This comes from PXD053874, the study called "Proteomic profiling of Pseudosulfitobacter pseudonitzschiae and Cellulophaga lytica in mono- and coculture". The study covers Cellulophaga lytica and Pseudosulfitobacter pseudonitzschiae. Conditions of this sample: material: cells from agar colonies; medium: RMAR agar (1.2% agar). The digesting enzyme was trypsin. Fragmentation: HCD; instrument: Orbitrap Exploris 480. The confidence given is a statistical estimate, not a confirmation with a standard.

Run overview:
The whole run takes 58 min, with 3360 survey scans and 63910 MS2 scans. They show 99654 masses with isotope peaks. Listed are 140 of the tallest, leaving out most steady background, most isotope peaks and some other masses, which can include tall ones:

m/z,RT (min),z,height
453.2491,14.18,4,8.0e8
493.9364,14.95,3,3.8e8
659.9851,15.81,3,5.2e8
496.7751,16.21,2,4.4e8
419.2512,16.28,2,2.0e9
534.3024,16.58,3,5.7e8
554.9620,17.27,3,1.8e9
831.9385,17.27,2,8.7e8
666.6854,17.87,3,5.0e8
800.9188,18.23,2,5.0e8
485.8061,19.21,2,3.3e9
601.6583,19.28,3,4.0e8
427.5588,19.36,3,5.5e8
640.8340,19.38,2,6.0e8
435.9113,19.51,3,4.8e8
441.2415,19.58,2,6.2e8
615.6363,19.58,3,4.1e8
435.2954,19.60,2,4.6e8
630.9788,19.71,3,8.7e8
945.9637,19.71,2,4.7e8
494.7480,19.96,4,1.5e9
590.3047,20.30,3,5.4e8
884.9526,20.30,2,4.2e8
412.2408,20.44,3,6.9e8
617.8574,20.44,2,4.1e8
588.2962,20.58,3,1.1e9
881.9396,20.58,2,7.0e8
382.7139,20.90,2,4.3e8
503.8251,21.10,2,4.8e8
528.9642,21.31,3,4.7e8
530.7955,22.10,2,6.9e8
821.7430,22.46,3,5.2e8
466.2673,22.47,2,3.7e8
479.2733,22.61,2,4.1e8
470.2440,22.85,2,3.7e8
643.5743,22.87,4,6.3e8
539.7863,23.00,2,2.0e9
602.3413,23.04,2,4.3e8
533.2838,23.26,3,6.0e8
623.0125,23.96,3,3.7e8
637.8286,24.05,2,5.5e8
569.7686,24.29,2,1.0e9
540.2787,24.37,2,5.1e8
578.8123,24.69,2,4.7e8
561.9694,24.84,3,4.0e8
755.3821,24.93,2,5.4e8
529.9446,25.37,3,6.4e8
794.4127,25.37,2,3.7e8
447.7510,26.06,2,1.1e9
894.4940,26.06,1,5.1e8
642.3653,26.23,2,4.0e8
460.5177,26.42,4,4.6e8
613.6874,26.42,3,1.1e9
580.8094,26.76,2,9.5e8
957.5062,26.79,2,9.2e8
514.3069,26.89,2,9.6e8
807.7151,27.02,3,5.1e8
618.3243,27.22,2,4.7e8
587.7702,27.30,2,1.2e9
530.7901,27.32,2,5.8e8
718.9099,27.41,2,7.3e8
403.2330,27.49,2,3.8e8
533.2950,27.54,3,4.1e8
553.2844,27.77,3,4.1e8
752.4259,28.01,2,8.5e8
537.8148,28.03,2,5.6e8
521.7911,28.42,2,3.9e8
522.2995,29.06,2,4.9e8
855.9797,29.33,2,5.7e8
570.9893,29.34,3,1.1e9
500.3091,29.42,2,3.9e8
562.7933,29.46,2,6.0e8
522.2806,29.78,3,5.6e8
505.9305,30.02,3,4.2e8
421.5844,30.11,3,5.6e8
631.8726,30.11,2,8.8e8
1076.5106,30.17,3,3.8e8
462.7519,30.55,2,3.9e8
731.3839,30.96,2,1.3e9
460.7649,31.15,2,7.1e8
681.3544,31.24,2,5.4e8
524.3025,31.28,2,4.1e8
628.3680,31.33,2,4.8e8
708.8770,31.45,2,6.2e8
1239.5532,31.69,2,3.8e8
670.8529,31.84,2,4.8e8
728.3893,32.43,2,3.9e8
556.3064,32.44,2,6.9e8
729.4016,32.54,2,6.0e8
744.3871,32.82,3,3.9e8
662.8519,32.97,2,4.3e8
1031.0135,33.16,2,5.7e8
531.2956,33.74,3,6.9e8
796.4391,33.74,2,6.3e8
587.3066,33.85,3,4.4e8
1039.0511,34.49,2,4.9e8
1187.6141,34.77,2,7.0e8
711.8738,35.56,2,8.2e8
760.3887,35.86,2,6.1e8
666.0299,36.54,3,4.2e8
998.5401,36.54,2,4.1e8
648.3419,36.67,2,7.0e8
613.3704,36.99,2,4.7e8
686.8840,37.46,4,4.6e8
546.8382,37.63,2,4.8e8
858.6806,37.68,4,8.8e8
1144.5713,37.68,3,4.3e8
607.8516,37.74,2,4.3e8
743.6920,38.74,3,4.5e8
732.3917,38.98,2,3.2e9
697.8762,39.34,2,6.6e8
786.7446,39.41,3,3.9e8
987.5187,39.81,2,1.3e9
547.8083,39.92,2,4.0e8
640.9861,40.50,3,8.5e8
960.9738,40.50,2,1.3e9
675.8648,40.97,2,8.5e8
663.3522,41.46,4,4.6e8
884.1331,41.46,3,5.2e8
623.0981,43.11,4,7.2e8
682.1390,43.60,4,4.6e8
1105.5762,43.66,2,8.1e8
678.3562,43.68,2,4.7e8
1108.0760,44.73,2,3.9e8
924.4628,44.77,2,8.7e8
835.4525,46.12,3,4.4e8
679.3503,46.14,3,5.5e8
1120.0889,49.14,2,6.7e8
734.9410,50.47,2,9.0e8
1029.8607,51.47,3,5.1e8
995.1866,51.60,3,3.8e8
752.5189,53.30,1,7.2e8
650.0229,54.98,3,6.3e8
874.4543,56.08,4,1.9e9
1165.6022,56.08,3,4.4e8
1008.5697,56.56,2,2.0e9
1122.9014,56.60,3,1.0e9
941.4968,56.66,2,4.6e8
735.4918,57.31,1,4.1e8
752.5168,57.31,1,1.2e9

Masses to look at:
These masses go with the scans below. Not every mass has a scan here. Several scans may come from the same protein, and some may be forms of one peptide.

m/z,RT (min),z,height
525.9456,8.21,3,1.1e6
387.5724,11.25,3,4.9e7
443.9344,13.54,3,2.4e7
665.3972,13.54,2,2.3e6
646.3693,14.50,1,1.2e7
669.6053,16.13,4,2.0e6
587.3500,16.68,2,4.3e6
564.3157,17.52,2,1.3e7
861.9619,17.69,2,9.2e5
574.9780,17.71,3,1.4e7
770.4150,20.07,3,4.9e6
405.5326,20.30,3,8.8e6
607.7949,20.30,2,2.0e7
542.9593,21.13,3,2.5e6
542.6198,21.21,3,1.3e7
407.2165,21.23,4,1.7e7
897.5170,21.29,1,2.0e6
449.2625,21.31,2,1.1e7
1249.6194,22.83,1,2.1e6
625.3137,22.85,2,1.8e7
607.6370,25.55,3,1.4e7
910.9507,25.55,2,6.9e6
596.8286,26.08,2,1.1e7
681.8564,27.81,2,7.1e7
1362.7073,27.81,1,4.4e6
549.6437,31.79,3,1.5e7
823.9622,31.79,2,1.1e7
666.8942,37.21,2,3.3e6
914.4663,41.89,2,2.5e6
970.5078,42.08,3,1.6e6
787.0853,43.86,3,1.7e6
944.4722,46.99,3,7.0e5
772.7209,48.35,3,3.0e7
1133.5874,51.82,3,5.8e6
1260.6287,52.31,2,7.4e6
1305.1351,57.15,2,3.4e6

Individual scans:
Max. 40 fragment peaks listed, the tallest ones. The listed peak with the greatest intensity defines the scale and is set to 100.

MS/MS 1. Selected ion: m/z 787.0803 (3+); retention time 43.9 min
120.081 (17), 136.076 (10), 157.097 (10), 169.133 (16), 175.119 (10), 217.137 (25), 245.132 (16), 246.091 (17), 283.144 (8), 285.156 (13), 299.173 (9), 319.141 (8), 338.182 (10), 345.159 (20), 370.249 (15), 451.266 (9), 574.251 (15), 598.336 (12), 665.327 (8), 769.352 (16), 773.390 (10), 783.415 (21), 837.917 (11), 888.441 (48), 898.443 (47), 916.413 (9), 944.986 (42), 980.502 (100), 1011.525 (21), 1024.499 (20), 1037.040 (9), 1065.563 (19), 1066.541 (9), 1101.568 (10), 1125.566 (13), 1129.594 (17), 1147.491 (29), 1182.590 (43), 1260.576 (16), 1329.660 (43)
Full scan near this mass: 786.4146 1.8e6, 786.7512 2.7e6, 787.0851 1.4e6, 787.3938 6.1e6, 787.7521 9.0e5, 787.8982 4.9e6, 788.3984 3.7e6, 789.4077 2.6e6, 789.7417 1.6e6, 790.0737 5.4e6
Assigned peaks: nothing assigned
Likeliest peptide: no reliable match

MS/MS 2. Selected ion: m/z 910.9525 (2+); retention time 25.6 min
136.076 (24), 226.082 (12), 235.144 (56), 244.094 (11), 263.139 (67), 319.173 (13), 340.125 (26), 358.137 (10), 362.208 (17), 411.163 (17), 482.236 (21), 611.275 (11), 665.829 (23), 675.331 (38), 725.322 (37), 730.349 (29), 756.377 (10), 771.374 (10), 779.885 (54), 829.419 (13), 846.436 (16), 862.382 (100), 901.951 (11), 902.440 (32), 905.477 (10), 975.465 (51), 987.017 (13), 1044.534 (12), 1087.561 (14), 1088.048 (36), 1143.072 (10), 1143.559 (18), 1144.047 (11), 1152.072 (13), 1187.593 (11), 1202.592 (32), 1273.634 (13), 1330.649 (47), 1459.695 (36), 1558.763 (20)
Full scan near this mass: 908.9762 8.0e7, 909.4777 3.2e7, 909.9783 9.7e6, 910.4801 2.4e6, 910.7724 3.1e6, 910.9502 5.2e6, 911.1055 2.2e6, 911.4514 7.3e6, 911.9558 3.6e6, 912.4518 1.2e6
Assigned peaks:
y3 +GSR	319.173
y4 +Y	482.236
y5 +E	611.275
y6 +N	725.322
y7 +H	862.382
y8 +I	975.465
y10 +NL	1202.592
y11 +A	1273.634
y12 +G	1330.649
y12++	665.829
y13 +E	1459.695
y13++	730.349
y14 +V	1558.763
y14++	779.885
y15++ +V	829.419
b2 +YV	263.139
b3 +V	362.208
b8	846.436
b14-H2O++	771.374
a2	235.144
parent-H2O++	901.951
parent-NH3++	902.440
internal NE-H2O	226.082
internal NE	244.094
imm. Y	136.076
Likeliest peptide: YVVEGANLIHNEYGSR [99%]

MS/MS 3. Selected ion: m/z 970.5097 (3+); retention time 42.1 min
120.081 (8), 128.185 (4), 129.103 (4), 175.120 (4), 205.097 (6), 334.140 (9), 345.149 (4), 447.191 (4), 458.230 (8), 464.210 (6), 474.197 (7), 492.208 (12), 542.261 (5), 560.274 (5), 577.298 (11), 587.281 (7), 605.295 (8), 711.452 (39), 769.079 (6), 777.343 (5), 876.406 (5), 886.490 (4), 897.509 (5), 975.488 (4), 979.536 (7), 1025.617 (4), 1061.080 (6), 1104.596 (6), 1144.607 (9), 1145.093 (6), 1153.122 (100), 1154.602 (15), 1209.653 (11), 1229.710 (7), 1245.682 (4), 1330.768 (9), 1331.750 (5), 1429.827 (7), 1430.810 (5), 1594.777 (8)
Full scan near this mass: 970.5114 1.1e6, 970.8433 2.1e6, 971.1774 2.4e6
Assigned peaks:
y1 +R	175.120
y6	711.452
y8 +AD	897.509
y9 +K	1025.617
y11 +GF	1229.710
y12 +T	1330.768
y13 +V	1429.827
y16++ +NEV	886.490
y18++ +SV	979.536
y19++ +Y	1061.080
y20++ +S	1104.596
y21++ +P	1153.122
y22++ +L	1209.653
b2 +FG	205.097
b3 +E	334.140
b5 +SA	492.208
b6 +L	605.295
y21-NH3++	1144.607
b5-H2O	474.197
b6-H2O	587.281
a6	577.298
imm. F	120.081
Likeliest peptide: FGESALPSYSVNEVVTGFKADPNILVR [99%]

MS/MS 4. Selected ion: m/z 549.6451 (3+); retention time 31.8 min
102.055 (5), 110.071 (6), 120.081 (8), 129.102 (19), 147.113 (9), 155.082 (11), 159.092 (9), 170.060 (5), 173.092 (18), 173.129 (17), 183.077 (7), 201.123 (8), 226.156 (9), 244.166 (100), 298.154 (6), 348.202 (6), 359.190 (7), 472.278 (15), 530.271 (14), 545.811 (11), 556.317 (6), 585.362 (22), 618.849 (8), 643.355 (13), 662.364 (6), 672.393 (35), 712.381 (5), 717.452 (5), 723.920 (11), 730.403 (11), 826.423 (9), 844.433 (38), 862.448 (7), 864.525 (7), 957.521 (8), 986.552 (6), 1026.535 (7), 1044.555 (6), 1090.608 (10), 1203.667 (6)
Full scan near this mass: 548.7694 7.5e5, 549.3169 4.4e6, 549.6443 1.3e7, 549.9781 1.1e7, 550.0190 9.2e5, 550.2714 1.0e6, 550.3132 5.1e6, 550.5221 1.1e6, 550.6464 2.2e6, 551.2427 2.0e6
Assigned peaks:
y1 +K	147.113
y2 +P	244.166
y3 +D	359.190
y4 +I	472.278
y5 +L	585.362
y6 +S	672.393
y9 +SNL	986.552
y11++ +HI	618.849
y13++ +PL	723.920
b8	862.448
y1-H2O	129.102
y2-H2O	226.156
b2-H2O	183.077
b5-H2O	530.271
b6-H2O	643.355
b8-H2O	844.433
b9-H2O	957.521
b10-H2O	1044.555
a1	102.055
a2	173.092
internal IS-CO	173.129
internal IS	201.123
internal PLH	348.202
internal PLHISN	662.364
imm. H	110.071
Likeliest peptide: EAPLHISNLSLIDPK [99%]

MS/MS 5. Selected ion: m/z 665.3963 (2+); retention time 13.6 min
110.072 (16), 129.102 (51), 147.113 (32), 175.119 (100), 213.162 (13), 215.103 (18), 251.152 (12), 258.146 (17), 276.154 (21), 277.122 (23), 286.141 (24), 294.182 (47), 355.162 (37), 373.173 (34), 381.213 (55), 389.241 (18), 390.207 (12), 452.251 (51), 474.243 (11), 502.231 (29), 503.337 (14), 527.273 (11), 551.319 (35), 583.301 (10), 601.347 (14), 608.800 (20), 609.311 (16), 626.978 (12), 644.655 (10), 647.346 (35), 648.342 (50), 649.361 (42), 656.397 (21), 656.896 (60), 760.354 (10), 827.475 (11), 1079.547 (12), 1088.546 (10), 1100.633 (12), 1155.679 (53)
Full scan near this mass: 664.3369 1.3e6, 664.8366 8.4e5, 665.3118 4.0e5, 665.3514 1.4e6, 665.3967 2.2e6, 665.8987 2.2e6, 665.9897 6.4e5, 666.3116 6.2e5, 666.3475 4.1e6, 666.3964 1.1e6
Assigned peaks:
y1 +R	175.119
y4 +SLK	503.337
y6++ +EE	381.213
b2 +IV	213.162
b7	827.475
b10 +SLK	1155.679
y9-NH3	1100.633
parent-H2O++	656.397
parent-NH3++	656.896
internal SREE	502.231
Likeliest peptide: IVLSREESLKR [90%]

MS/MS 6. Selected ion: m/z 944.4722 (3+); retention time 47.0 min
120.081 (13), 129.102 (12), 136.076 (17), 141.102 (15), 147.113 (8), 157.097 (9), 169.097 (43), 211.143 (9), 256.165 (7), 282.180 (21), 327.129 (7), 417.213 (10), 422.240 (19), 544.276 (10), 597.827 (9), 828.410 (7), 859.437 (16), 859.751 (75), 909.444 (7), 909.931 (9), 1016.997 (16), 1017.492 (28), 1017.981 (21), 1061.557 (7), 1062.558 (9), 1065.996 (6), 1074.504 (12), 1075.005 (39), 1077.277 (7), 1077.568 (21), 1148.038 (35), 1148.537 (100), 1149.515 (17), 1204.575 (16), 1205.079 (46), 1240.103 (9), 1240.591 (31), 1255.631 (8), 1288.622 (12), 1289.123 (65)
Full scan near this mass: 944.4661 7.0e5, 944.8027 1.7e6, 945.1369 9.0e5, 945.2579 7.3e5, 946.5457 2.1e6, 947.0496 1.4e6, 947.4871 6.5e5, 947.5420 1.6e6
Assigned peaks:
y1 +K	147.113
y4 +FGA	422.240
y15++	909.444
y17++ +SQ	1016.997
y18++ +D	1074.504
y19++ +F	1148.038
y20++ +I	1204.575
y21++ +A	1240.103
y22++ +P	1288.622
b2 +VG	157.097
b3 +V	256.165
y18-NH3++	1065.996
a2	129.102
internal PAI	282.180
internal PAIFD	544.276
imm. F	120.081
imm. Y	136.076
y17++ isotope	1017.492
Likeliest peptide: VGVPAIFDSQYYAELRELNEDFGAK [90%]

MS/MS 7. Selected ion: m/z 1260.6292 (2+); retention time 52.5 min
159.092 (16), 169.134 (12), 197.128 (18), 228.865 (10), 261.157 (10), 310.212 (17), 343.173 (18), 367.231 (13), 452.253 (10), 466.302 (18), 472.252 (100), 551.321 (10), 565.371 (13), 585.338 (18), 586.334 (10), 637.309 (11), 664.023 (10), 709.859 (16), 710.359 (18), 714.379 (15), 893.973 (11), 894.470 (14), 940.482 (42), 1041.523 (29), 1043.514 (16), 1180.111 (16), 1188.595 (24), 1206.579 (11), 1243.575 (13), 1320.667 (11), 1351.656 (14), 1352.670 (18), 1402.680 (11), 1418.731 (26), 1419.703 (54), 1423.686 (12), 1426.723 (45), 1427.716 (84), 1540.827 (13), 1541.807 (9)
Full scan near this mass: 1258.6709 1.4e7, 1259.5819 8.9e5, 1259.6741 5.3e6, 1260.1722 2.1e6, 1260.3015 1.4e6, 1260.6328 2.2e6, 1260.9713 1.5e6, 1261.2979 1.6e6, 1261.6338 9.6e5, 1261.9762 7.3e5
Assigned peaks:
y4	452.253
y5 +V	551.321
y13	1426.723
b3 +GVW	343.173
b5 +FF	637.309
b13-H2O	1423.686
imm. W	159.092
Likeliest peptide: GVWFFGESALPSYSVNEVVTGFK [60%]; alternatively other [40%]

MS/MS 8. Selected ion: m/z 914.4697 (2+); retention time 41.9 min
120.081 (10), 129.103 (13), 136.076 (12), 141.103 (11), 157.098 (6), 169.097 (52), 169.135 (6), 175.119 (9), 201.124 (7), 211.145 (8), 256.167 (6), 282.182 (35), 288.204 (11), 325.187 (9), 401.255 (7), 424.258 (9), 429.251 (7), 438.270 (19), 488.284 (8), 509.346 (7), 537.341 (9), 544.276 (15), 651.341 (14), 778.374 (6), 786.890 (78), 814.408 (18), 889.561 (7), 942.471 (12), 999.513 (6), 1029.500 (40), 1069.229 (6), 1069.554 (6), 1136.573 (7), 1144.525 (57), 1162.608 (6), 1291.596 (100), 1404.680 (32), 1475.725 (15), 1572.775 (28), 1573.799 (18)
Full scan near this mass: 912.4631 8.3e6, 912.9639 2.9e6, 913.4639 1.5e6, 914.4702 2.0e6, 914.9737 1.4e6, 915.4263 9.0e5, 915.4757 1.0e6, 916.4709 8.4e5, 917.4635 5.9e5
Relative to scan 6, the neutral mass is about 1003.47 Da lighter. Recurring here: that scan's b2 and b3. Moved by the same mass, divided by the ion's charge: that scan's y22++ to 786.890 (y13++ here).
Assigned peaks:
y1 +R	175.119
y2 +L	288.204
y4 +AE	488.284
y5 +Y	651.341
y6 +Y	814.408
y7 +Q	942.471
y8 +S	1029.500
y9 +D	1144.525
y10 +F	1291.596
y11 +I	1404.680
y12 +A	1475.725
y13 +P	1572.775
y13++	786.890
b2 +VG	157.098
b3 +V	256.167
b5 +PA	424.258
b6 +I	537.341
y13-NH3++	778.374
a2	129.103
a6	509.346
internal PA-CO	141.103
internal PA	169.097
internal PAI	282.182
internal GVPA	325.187
internal PAIF	429.251
internal PAIFD	544.276
imm. F	120.081
imm. Y	136.076
Likeliest peptide: VGVPAIFDSQYYAELR [99%]

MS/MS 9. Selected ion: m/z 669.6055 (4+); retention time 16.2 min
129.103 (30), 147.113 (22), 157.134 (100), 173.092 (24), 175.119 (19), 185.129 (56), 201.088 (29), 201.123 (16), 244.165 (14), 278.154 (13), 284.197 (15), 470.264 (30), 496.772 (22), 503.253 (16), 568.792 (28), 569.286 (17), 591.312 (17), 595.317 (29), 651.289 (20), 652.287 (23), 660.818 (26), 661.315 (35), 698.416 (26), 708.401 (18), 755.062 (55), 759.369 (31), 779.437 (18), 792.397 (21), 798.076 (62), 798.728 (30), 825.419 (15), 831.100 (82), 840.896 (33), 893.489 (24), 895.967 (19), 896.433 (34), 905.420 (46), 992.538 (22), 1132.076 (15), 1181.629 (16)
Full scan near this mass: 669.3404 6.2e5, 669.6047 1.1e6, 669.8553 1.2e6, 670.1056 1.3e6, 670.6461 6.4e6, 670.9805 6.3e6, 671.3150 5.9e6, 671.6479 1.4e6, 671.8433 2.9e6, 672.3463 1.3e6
Assigned peaks:
y1 +K	147.113
y7	698.416
y12	1181.629
y12++	591.312
y17++	895.967
y22++	1132.076
y22+++	755.062
y23+++ +E	798.076
y24+++ +V	831.100
b2 +AI	185.129
b3 +V	284.197
b5 +EG	470.264
y1-H2O	129.103
a2	157.134
Likeliest peptide: AIVEGANMVSKHEKPSANNPQGGIVK [90%]

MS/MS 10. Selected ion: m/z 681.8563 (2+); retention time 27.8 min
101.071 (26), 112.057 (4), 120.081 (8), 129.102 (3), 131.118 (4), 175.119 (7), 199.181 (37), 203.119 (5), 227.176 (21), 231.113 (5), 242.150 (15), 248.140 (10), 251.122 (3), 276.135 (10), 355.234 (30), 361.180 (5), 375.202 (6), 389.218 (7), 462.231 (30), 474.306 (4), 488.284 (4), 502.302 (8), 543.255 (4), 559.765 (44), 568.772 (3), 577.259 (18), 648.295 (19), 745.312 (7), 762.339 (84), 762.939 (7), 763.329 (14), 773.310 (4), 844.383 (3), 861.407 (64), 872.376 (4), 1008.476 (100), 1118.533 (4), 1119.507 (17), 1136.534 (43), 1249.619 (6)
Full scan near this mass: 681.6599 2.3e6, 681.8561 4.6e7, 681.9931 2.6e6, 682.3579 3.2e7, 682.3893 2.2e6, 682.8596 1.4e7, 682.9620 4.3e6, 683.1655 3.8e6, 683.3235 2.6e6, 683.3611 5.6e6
Assigned peaks:
y1 +R	175.119
y3 +GE	361.180
y4 +T	462.231
y5 +D	577.259
y6 +A	648.295
y7 +N	762.339
y8 +V	861.407
y9 +F	1008.476
y10 +Q	1136.534
y10++	568.772
y11 +L	1249.619
b2 +IL	227.176
b3 +Q	355.234
b4 +F	502.302
y7-NH3	745.312
y8-NH3	844.383
y10-H2O	1118.533
y10-NH3	1119.507
y10-H2O++	559.765
a2	199.181
a4	474.306
internal LQ	242.150
internal QF-CO	248.140
internal QF	276.135
internal QFV	375.202
internal LQF	389.218
internal LQFV	488.284
imm. Q	101.071
imm. F	120.081
Likeliest peptide: ILQFVNADTGER [99%]

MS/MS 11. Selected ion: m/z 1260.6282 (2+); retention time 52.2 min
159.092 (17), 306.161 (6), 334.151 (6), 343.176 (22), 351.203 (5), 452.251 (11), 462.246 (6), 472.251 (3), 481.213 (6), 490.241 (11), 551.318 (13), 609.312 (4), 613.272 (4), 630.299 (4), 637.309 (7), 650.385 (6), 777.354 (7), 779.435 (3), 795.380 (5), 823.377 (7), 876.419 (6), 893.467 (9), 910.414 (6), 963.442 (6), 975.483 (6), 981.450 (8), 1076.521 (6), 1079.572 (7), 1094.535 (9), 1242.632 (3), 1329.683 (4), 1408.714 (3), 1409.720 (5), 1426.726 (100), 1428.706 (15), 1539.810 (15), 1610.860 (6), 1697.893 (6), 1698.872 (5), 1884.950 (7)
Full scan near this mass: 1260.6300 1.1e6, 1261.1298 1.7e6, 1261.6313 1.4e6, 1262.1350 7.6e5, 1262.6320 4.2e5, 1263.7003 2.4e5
Assigned peaks:
y3 +GFK	351.203
y4 +T	452.251
y5 +V	551.318
y6 +V	650.385
y7 +E	779.435
y8 +N	893.467
y10 +SV	1079.572
y11 +Y	1242.632
y12 +S	1329.683
y13 +P	1426.726
y14 +L	1539.810
y15 +A	1610.860
y16 +S	1697.893
b3 +GVW	343.176
b4 +F	490.241
b5 +F	637.309
b7 +GE	823.377
b8 +S	910.414
b9 +A	981.450
b10 +L	1094.535
y13-H2O	1408.714
y13-NH3	1409.720
b9-H2O	963.442
b10-H2O	1076.521
a7	795.380
imm. W	159.092
Likeliest peptide: GVWFFGESALPSYSVNEVVTGFK [99%]

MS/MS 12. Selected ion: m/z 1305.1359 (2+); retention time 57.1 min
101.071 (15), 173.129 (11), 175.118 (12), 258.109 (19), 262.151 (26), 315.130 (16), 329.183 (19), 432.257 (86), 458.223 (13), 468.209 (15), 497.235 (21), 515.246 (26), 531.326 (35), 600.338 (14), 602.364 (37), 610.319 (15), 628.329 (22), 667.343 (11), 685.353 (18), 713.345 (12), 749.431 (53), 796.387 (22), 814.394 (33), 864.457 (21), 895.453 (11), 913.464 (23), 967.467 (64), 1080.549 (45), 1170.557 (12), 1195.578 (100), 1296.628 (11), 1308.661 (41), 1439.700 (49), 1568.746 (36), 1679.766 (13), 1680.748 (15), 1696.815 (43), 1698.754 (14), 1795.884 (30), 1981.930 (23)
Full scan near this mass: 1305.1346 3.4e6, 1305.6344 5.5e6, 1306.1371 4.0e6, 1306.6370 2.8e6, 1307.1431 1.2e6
Assigned peaks: nothing assigned
Likeliest peptide: unknown

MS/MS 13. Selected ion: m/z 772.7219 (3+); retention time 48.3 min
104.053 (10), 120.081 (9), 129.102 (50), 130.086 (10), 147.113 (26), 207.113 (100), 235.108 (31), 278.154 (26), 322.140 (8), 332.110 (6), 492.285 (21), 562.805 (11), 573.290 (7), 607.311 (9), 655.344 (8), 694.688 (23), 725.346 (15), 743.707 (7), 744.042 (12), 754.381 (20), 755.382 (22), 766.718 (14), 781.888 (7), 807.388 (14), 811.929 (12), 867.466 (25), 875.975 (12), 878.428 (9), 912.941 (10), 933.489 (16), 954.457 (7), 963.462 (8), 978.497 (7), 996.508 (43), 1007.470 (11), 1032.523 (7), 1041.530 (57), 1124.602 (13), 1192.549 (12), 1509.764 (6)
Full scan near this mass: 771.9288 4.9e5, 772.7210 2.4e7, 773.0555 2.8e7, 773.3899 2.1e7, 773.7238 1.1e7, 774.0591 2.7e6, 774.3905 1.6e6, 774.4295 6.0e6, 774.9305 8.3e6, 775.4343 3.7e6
Assigned peaks: nothing assigned
Likeliest peptide: none found

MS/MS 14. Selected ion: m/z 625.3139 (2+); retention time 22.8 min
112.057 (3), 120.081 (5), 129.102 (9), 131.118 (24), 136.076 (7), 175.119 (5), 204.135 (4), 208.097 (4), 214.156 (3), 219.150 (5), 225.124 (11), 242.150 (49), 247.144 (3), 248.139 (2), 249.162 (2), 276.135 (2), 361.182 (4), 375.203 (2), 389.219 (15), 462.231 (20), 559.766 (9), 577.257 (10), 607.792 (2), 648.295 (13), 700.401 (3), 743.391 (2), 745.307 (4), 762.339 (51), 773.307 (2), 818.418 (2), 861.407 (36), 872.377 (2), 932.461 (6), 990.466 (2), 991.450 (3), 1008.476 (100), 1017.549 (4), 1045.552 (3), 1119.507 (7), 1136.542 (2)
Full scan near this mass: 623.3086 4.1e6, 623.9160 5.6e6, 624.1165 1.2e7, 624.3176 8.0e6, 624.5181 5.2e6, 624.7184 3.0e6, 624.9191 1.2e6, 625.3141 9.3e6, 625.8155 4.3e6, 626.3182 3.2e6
Compared with scan 10, the neutral mass is about 113.08 Da lighter. Recurring here: scan 10's y3, y4, y5, y6, y7, y8, y9 and y10. Shifted by that mass: scan 10's b3 to 242.150 (b2 here), b4 to 389.219 (b3 here).
Assigned peaks:
y1 +R	175.119
y3 +GE	361.182
y4 +T	462.231
y5 +D	577.257
y6 +A	648.295
y7 +N	762.339
y8 +V	861.407
y9 +F	1008.476
y10 +Q	1136.542
b2 +LQ	242.150
b3 +F	389.219
y7-NH3	745.307
y9-H2O	990.466
y9-NH3	991.450
y10-NH3	1119.507
y10-H2O++	559.766
b2-NH3	225.124
a2	214.156
internal FV-CO	219.150
internal FV	247.144
internal QF-CO	248.139
internal QF	276.135
internal QFV	375.203
imm. F	120.081
Likeliest peptide: LQFVNADTGER [99%]

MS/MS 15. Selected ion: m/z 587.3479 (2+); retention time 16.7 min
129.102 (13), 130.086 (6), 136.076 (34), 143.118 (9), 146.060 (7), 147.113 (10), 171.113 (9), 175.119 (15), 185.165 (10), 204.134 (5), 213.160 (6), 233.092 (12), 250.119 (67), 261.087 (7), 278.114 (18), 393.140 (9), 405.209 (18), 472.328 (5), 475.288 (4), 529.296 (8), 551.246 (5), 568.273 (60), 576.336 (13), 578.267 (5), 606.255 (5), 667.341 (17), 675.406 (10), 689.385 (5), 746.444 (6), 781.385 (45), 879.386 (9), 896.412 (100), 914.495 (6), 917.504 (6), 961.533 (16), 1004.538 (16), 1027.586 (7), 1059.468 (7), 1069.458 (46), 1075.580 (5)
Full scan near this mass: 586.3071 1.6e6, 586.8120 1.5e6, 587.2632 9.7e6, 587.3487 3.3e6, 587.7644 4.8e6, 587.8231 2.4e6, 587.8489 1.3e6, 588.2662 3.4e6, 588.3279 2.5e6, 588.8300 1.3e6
Assigned peaks:
y1 +K	147.113
y8	961.533
b2 +IV	213.160
b8	914.495
b9 +L	1027.586
y1-H2O	129.102
y1-NH3	130.086
a2	185.165
Likeliest peptide: IVLSREESLK [55%]; alternatively other [45%]
Looks chimeric with: NYDNVYTER, 2+, precursor 587.26. Ions: y1 175.119, b2 278.114, b3 393.140, y3 405.209, y4 568.273, b5 606.255, y5 667.341, y6 781.385, y7 896.412

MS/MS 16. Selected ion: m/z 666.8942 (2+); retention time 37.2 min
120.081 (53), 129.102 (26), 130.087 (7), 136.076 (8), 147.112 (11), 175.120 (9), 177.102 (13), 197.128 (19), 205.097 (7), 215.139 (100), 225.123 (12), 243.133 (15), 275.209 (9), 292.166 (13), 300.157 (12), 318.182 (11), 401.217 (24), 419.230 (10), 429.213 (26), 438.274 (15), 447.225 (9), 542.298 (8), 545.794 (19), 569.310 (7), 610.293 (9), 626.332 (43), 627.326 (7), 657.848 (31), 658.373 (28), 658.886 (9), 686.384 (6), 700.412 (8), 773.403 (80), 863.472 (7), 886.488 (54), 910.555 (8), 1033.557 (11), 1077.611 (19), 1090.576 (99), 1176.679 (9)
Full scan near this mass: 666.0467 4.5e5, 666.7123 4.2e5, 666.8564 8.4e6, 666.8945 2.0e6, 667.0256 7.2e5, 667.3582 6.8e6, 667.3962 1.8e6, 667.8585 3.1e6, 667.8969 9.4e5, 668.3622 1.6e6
Assigned peaks: nothing assigned
Likeliest peptide: unidentified
Part of the spectrum fits: EIGFLFGMYKK, 2+, precursor 666.86. Ions: y1 147.112, b2 243.133, y2 275.209, b3 300.157, y3 438.274, b4 447.225, y4 569.310, y5 626.332, y6 773.403, y7 886.488, y8 1033.557, y9 1090.576

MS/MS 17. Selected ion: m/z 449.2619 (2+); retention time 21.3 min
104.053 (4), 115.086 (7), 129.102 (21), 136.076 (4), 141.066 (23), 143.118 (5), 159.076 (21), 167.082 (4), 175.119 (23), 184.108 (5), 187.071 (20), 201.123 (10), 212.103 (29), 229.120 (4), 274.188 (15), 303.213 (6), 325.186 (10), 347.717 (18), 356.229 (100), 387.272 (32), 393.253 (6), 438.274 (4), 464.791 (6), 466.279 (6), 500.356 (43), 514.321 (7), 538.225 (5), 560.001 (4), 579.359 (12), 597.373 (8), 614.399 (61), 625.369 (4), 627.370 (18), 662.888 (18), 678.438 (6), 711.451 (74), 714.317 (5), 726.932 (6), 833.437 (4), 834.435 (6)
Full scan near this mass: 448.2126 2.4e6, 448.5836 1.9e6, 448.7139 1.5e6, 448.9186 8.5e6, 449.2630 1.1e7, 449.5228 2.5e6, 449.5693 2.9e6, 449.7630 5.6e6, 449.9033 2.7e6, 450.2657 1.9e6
Assigned peaks:
y1 +R	175.119
y2 +V	274.188
y3 +L	387.272
y4 +I	500.356
y5 +N	614.399
y6 +P	711.451
y6++	356.229
b2 +AD	187.071
y5-NH3	597.373
y6-NH3++	347.717
a2	159.076
internal PN-CO	184.108
internal PN	212.103
internal PNI	325.186
internal PNIL	438.274
Likeliest peptide: ADPNILVR [99%]

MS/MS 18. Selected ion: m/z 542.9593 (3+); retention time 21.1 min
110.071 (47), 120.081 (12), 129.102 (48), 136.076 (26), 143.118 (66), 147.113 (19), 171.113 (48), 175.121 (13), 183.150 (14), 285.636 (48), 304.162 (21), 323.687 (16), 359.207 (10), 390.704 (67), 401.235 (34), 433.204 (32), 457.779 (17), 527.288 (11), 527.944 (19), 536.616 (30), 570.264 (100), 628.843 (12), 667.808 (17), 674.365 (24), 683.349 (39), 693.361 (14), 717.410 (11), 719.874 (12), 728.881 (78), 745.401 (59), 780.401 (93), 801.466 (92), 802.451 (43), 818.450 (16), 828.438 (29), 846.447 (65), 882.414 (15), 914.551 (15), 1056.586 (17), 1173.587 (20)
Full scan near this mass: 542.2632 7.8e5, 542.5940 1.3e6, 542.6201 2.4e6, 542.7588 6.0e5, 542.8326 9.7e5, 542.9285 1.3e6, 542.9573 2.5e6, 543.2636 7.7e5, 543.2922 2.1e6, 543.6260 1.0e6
Assigned peaks:
y1 +R	175.121
y2 +E	304.162
y3 +E	433.204
y4 +H	570.264
y4++	285.636
y5 +L	683.349
y6 +P	780.401
y6++	390.704
b6	674.365
b7 +A	745.401
b8 +T	846.447
b10 +PL	1056.586
b8-H2O	828.438
a7	717.410
a8	818.450
parent-H2O+++	536.616
imm. H	110.071
imm. F	120.081
Likeliest peptide: AAIRDFATPLHEER as its M+1 isotope [90%]

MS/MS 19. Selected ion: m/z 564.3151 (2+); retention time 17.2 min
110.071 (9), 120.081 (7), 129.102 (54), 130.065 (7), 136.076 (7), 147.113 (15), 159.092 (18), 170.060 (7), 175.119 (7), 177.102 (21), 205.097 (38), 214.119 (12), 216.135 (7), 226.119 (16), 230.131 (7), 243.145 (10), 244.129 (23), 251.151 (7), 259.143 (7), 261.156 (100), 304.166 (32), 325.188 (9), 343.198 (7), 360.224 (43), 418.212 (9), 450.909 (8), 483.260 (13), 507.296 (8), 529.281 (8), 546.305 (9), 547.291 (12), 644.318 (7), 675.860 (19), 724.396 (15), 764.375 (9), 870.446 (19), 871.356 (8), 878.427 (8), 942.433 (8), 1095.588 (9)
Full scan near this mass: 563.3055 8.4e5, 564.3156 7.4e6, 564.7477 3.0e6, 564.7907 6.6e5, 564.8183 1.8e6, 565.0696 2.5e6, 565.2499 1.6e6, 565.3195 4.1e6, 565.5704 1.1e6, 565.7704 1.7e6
Assigned peaks: nothing assigned
Likeliest peptide: no reliable match

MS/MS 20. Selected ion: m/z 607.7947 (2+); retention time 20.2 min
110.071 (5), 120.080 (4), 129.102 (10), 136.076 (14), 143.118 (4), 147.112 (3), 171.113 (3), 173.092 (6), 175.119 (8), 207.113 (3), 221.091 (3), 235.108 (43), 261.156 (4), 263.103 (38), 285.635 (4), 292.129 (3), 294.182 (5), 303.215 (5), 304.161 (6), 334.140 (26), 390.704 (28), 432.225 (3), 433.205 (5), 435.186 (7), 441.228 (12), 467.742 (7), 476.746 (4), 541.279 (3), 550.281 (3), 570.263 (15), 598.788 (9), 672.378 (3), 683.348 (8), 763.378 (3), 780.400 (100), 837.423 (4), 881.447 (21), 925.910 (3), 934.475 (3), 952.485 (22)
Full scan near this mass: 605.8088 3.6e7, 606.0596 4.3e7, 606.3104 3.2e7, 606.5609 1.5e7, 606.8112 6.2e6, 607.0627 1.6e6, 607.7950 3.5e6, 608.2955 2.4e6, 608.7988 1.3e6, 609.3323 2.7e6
Assigned peaks:
y1 +R	175.119
y2 +E	304.161
y3 +E	433.205
y4 +H	570.263
y5 +L	683.348
y6 +P	780.400
y6++	390.704
y7 +T	881.447
y7++	441.228
y8 +A	952.485
y8++	476.746
y9++ +F	550.281
b2 +DF	263.103
b3 +A	334.140
b4 +T	435.186
y6-NH3	763.378
y7-H2O++	432.225
y8-H2O	934.475
y8-H2O++	467.742
y9-H2O++	541.279
a2	235.108
parent-H2O++	598.788
internal AT	173.092
imm. H	110.071
imm. F	120.080
Likeliest peptide: DFATPLHEER [99%]

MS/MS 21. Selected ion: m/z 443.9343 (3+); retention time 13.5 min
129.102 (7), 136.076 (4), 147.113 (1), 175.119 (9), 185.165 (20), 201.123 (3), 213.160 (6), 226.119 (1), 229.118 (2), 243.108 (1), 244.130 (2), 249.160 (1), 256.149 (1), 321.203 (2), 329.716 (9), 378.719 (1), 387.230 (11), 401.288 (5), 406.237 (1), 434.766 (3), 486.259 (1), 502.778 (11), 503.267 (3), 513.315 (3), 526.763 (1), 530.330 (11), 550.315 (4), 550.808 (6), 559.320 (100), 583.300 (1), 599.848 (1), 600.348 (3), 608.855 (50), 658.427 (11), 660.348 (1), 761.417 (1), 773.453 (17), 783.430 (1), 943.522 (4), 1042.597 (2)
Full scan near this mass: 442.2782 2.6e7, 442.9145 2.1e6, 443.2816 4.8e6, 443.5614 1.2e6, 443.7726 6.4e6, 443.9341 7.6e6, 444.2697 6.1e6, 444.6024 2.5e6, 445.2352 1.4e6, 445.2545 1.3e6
Assigned peaks:
y1 +R	175.119
y6	761.417
y8++ +SR	502.778
y9++ +L	559.320
y10++ +V	608.855
y10+++	406.237
b2 +IV	213.160
y9-H2O++	550.315
y9-NH3++	550.808
y10-H2O++	599.848
a2	185.165
internal LS	201.123
Likeliest peptide: IVLSREESLKR [99%]
Looks chimeric with: IDKELIR, 2+, precursor 443.77. Ions: b2 229.118, y3 401.288, b4 486.259, y4 530.330, y5 658.427, y6 773.453

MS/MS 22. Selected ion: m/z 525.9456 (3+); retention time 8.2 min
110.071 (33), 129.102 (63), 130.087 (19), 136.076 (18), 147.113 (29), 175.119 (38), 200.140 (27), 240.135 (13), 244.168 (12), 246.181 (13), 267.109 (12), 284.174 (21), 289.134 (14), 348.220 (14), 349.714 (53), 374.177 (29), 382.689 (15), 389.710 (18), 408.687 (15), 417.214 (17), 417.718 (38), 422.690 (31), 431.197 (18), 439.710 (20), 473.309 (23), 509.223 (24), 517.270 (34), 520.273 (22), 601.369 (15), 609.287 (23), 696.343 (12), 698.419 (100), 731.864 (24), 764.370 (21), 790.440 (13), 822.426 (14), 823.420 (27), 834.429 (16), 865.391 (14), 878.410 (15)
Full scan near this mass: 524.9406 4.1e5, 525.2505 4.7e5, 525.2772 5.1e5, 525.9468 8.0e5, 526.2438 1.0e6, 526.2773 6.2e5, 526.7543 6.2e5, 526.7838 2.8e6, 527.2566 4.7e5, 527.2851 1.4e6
Assigned peaks:
y1 +K	147.113
y2 +V	246.181
y5 +GGI	473.309
y6 +Q	601.369
y7 +P	698.419
y7++	349.714
b2 +HE	267.109
b7	764.370
b7++	382.689
b8 +N	878.410
b8++	439.710
b12++	609.287
y1-H2O	129.102
y1-NH3	130.087
b7-NH3++	374.177
b8-NH3++	431.197
parent-NH3+++	520.273
imm. H	110.071
Likeliest peptide: HEKPSANNPQGGIVK [99%]

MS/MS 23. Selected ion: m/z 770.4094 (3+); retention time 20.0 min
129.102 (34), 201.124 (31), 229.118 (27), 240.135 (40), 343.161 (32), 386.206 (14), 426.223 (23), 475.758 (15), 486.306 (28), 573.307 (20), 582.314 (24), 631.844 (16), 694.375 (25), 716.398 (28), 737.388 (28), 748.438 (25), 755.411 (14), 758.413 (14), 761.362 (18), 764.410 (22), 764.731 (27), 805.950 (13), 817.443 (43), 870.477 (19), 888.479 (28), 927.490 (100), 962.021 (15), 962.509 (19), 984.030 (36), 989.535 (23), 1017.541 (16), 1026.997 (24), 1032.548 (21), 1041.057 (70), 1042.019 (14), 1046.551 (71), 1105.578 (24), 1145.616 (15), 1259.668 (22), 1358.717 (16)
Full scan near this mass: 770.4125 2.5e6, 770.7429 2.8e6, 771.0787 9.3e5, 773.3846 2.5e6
Assigned peaks:
y13++	748.438
y14++ +D	805.950
y15++ +E	870.477
y16++ +N	927.490
y17++ +I	984.030
y18++ +N	1041.057
y18+++	694.375
y19++ +E	1105.578
y19+++	737.388
b2 +VE	229.118
b3 +N	343.161
y1-H2O	129.102
y18-NH3++	1032.548
a2	201.124
parent-H2O+++	764.410
parent-NH3+++	764.731
Likeliest peptide: VENINEDGHKIVLSREESLK [90%]
Looks chimeric with: EKQGATVHVVNVGTATTEPTIR, 3+, precursor 770.08. Ions: b3 386.206, y4 486.306, y6 716.398, y7 817.443, y8 888.479, y9 989.535, y10 1046.551, y11 1145.616, y12 1259.668

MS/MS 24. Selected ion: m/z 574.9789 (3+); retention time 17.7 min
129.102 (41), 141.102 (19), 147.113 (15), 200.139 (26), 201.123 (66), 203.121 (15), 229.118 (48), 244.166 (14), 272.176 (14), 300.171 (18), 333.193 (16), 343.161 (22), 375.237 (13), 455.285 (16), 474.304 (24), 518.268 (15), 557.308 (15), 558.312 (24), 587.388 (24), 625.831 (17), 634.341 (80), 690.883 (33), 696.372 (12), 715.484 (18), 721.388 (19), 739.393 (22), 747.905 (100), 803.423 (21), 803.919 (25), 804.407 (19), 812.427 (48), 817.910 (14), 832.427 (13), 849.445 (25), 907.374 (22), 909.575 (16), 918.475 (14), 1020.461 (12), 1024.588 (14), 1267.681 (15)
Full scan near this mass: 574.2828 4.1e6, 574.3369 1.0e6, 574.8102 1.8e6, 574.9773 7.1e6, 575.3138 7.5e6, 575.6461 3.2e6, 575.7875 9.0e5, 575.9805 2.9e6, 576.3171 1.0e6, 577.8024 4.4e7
Relative to scan 23, the neutral mass is about 586.29 Da lighter. The peaks in common include scan 23's b2 and b3. Moved by the same mass, divided by the ion's charge: that scan's y13++ to 455.285 (y8++ here), y16++ to 634.341 (y11++ here), y17++ to 690.883 (y12++ here), y18++ to 747.905 (y13++ here), y19++ to 812.427 (y14++ here).
Assigned peaks:
y3 +LSR	375.237
y4 +V	474.304
y5 +I	587.388
y6 +K	715.484
y8++ +GH	455.285
y9 +D	1024.588
y11 +NE	1267.681
y11++	634.341
y12++ +I	690.883
y13++ +N	747.905
y14++ +E	812.427
b2 +VE	229.118
b3 +N	343.161
y11-NH3++	625.831
y13-NH3++	739.393
y14-H2O++	803.423
y14-NH3++	803.919
a2	201.123
Likeliest peptide: VENINEDGHKIVLSR [99%]

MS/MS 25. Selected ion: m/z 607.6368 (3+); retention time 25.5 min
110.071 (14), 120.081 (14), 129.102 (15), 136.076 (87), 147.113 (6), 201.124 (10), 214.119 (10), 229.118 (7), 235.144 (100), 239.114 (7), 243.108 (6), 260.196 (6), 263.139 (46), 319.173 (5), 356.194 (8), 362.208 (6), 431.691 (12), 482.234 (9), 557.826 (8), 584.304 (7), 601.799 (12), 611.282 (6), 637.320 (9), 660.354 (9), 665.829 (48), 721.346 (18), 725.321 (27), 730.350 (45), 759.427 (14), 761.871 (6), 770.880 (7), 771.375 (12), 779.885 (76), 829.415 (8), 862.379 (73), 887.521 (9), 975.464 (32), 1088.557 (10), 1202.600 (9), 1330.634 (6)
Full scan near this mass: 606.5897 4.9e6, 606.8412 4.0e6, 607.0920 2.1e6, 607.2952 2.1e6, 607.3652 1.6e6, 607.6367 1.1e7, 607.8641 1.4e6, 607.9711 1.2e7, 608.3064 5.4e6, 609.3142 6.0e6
The same neutral mass as scan 2, at another charge and at about the same time. Shared peaks include scan 2's y7, y8, y10, y12, y12++, y13++, y14++ and y15++.
Assigned peaks:
y3 +GSR	319.173
y4 +Y	482.234
y5 +E	611.282
y6 +N	725.321
y7 +H	862.379
y7++	431.691
y8 +I	975.464
y9 +L	1088.557
y10 +N	1202.600
y10++	601.799
y11++ +A	637.320
y12 +G	1330.634
y12++	665.829
y13++ +E	730.350
y14++ +V	779.885
y15++ +V	829.415
b2 +YV	263.139
b3 +V	362.208
y13-H2O++	721.346
y14-H2O++	770.880
b14-H2O++	771.375
a2	235.144
internal VE-CO	201.124
internal VE	229.118
internal GAN	243.108
internal GANL	356.194
imm. H	110.071
imm. Y	136.076
Likeliest peptide: YVVEGANLIHNEYGSR [99%]

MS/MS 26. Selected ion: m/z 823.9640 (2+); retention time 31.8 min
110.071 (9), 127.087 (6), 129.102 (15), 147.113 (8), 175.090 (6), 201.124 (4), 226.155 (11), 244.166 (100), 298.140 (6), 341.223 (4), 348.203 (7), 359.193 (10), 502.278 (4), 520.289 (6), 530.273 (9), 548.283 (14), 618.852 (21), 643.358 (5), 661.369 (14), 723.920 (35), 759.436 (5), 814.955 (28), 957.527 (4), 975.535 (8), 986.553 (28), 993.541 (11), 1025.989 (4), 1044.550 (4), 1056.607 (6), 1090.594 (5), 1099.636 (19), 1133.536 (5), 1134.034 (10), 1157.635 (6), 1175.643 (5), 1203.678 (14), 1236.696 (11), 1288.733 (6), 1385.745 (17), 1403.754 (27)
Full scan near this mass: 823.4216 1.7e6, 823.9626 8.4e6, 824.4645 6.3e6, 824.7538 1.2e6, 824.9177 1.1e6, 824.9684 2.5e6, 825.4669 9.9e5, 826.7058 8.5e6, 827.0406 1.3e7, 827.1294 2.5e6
The same neutral mass as scan 4, in a different charge state and at about the same time. Shared peaks include that scan's y1, y2, y3, y9, y11++ and y13++.
Assigned peaks:
y1 +K	147.113
y2 +P	244.166
y3 +D	359.193
y9	986.553
y10 +I	1099.636
y11 +H	1236.696
y11++	618.852
y13++ +PL	723.920
y14++ +A	759.436
b3 +EAP	298.140
b5 +LH	548.283
b6 +I	661.369
b9 +SNL	975.535
b11 +SL	1175.643
b12 +I	1288.733
b13 +D	1403.754
y1-H2O	129.102
y2-H2O	226.155
b5-H2O	530.273
b6-H2O	643.358
b10-H2O	1044.550
b11-H2O	1157.635
b13-H2O	1385.745
a5	520.289
parent-H2O++	814.955
internal IS	201.124
internal PLH	348.203
imm. H	110.071
Likeliest peptide: EAPLHISNLSLIDPK [99%]

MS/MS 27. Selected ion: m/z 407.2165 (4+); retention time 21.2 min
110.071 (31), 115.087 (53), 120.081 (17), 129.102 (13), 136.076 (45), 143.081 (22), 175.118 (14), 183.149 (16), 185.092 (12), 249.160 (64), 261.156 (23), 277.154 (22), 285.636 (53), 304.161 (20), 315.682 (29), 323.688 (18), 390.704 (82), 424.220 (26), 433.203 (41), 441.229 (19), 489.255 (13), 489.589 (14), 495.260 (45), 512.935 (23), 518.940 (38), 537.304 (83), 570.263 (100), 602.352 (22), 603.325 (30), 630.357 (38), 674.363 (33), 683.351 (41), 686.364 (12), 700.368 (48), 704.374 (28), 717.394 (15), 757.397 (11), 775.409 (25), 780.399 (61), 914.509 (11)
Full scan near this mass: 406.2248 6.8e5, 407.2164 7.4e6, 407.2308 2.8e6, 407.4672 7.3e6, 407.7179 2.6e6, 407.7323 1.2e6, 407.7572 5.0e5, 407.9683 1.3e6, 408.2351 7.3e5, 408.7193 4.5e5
Relative to scan 20, the neutral mass is about 411.26 Da heavier. Recurring here: scan 20's y1, y2, y3, y4, y5, y6, y6++ and y7++. Shifted by that mass: scan 20's b2 to 674.363 (b6 here).
Assigned peaks:
y1 +R	175.118
y2 +E	304.161
y3 +E	433.203
y4 +H	570.263
y4++	285.636
y5 +L	683.351
y6 +P	780.399
y6++	390.704
y7++ +T	441.229
y12+++	495.260
y13+++ +A	518.940
b2 +AA	143.081
b6	674.363
a2	115.087
imm. H	110.071
imm. F	120.081
Likeliest peptide: AAIRDFATPLHEER [99%]

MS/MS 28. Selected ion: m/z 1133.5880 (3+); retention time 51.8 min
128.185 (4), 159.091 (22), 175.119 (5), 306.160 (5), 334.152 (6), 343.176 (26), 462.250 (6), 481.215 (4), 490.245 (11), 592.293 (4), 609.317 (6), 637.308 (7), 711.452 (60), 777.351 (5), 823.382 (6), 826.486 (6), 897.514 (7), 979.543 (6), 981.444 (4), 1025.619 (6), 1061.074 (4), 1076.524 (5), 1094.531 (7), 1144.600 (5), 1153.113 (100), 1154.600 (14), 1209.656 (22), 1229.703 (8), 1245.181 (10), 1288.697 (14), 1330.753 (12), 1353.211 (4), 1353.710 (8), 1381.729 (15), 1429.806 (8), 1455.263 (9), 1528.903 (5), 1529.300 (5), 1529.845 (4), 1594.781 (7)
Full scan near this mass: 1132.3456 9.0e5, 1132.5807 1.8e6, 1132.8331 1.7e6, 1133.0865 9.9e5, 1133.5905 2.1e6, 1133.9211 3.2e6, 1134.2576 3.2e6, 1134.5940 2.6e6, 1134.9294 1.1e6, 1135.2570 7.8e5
Compared with scan 3, the neutral mass is about 489.23 Da heavier. Shared peaks include scan 3's y9, y11, y12, y13, y18++, y19++, y21++ and y22++. Moved by the same mass: scan 3's b3 to 823.382 (b7 here), b5 to 981.444 (b9 here), b6 to 1094.531 (b10 here).
Assigned peaks:
y1 +R	175.119
y6	711.452
y7 +D	826.486
y8 +A	897.514
y9 +K	1025.619
y11 +GF	1229.703
y12 +T	1330.753
y13 +V	1429.806
y14 +V	1528.903
y18++	979.543
y19++ +Y	1061.074
y21++ +PS	1153.113
y22++ +L	1209.656
y23++ +A	1245.181
y24++ +S	1288.697
y25++ +E	1353.211
y26++ +G	1381.729
y27++ +F	1455.263
b3 +GVW	343.176
b4 +F	490.245
b5 +F	637.308
b7 +GE	823.382
b9 +SA	981.444
b10 +L	1094.531
y21-NH3++	1144.600
b10-H2O	1076.524
a4	462.250
a5	609.317
imm. W	159.091
y25++ isotope	1353.710
Likeliest peptide: GVWFFGESALPSYSVNEVVTGFKADPNILVR [99%]

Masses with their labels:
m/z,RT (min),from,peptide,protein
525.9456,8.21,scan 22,HEKPSANNPQGGIVK,rplX
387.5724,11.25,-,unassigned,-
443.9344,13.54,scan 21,IVLSREESLKR,Cytochrome c oxidase subunit III (F0RCL0)
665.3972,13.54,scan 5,IVLSREESLKR,Cytochrome c oxidase subunit III (F0RCL0)
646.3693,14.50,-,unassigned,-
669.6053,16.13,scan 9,AIVEGANMVSKHEKPSANNPQGGIVK,rplX
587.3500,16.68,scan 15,IVLSREESLK (uncertain),"Cytochrome c oxidase subunit III (F0RCL0), if the peptide is right"
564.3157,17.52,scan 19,unassigned,-
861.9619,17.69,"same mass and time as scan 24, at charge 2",VENINEDGHKIVLSR,Cytochrome c oxidase subunit III (F0RCL0)
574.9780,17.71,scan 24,VENINEDGHKIVLSR,Cytochrome c oxidase subunit III (F0RCL0)
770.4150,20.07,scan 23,VENINEDGHKIVLSREESLK,Cytochrome c oxidase subunit III (F0RCL0)
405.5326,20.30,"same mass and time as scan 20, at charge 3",DFATPLHEER,Cytochrome c oxidase subunit III (F0RCL0)
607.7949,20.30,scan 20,DFATPLHEER,Cytochrome c oxidase subunit III (F0RCL0)
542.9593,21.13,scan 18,AAIRDFATPLHEER as its M+1 isotope,Cytochrome c oxidase subunit III (F0RCL0)
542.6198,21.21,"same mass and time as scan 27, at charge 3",AAIRDFATPLHEER,Cytochrome c oxidase subunit III (F0RCL0)
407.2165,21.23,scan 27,AAIRDFATPLHEER,Cytochrome c oxidase subunit III (F0RCL0)
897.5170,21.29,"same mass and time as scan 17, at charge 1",ADPNILVR,Cytochrome c oxidase subunit III (F0RCL0)
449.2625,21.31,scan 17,ADPNILVR,Cytochrome c oxidase subunit III (F0RCL0)
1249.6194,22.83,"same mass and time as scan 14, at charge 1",LQFVNADTGER,Cytochrome c oxidase subunit III (F0RCL0)
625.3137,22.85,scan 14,LQFVNADTGER,Cytochrome c oxidase subunit III (F0RCL0)
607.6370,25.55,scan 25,YVVEGANLIHNEYGSR,Cytochrome c oxidase subunit III (F0RCL0)
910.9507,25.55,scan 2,YVVEGANLIHNEYGSR,Cytochrome c oxidase subunit III (F0RCL0)
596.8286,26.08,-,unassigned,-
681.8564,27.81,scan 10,ILQFVNADTGER,Cytochrome c oxidase subunit III (F0RCL0)
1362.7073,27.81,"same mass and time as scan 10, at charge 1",ILQFVNADTGER,Cytochrome c oxidase subunit III (F0RCL0)
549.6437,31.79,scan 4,EAPLHISNLSLIDPK,rplX
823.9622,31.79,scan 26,EAPLHISNLSLIDPK,rplX
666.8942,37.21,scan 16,unassigned,-
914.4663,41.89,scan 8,VGVPAIFDSQYYAELR,Nucleotide-diphospho-sugar transferase (F0RB47)
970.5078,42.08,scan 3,FGESALPSYSVNEVVTGFKADPNILVR,Cytochrome c oxidase subunit III (F0RCL0)
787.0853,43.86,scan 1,unassigned,-
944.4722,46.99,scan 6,VGVPAIFDSQYYAELRELNEDFGAK,Nucleotide-diphospho-sugar transferase (F0RB47)
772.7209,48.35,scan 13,unassigned,-
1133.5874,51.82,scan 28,GVWFFGESALPSYSVNEVVTGFKADPNILVR,Cytochrome c oxidase subunit III (F0RCL0)
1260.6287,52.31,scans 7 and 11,GVWFFGESALPSYSVNEVVTGFK,Cytochrome c oxidase subunit III (F0RCL0)
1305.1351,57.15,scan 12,unassigned,-

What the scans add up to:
- Scans 2, 3, 5, 10, 11, 14, 17, 18, 20, 21, 23, 24, 25, 27 and 28: 12 peptides of Cytochrome c oxidase subunit III (Celly_1884, F0RCL0). These scans cover residues 152-177, 185-236 and 242-257 of its 326 residues. Scans 7 and 15 may belong here too.
- Scans 4, 9, 22 and 26: 3 peptides of Large ribosomal subunit protein uL24 (rplX, F0RF03). These scans cover residues 36-61 and 63-77 of its 104 residues.
- Scans 6 and 8: 2 peptides of Nucleotide-diphospho-sugar transferase (Celly_2807, F0RB47). These scans cover residues 137-161 of its 194 residues.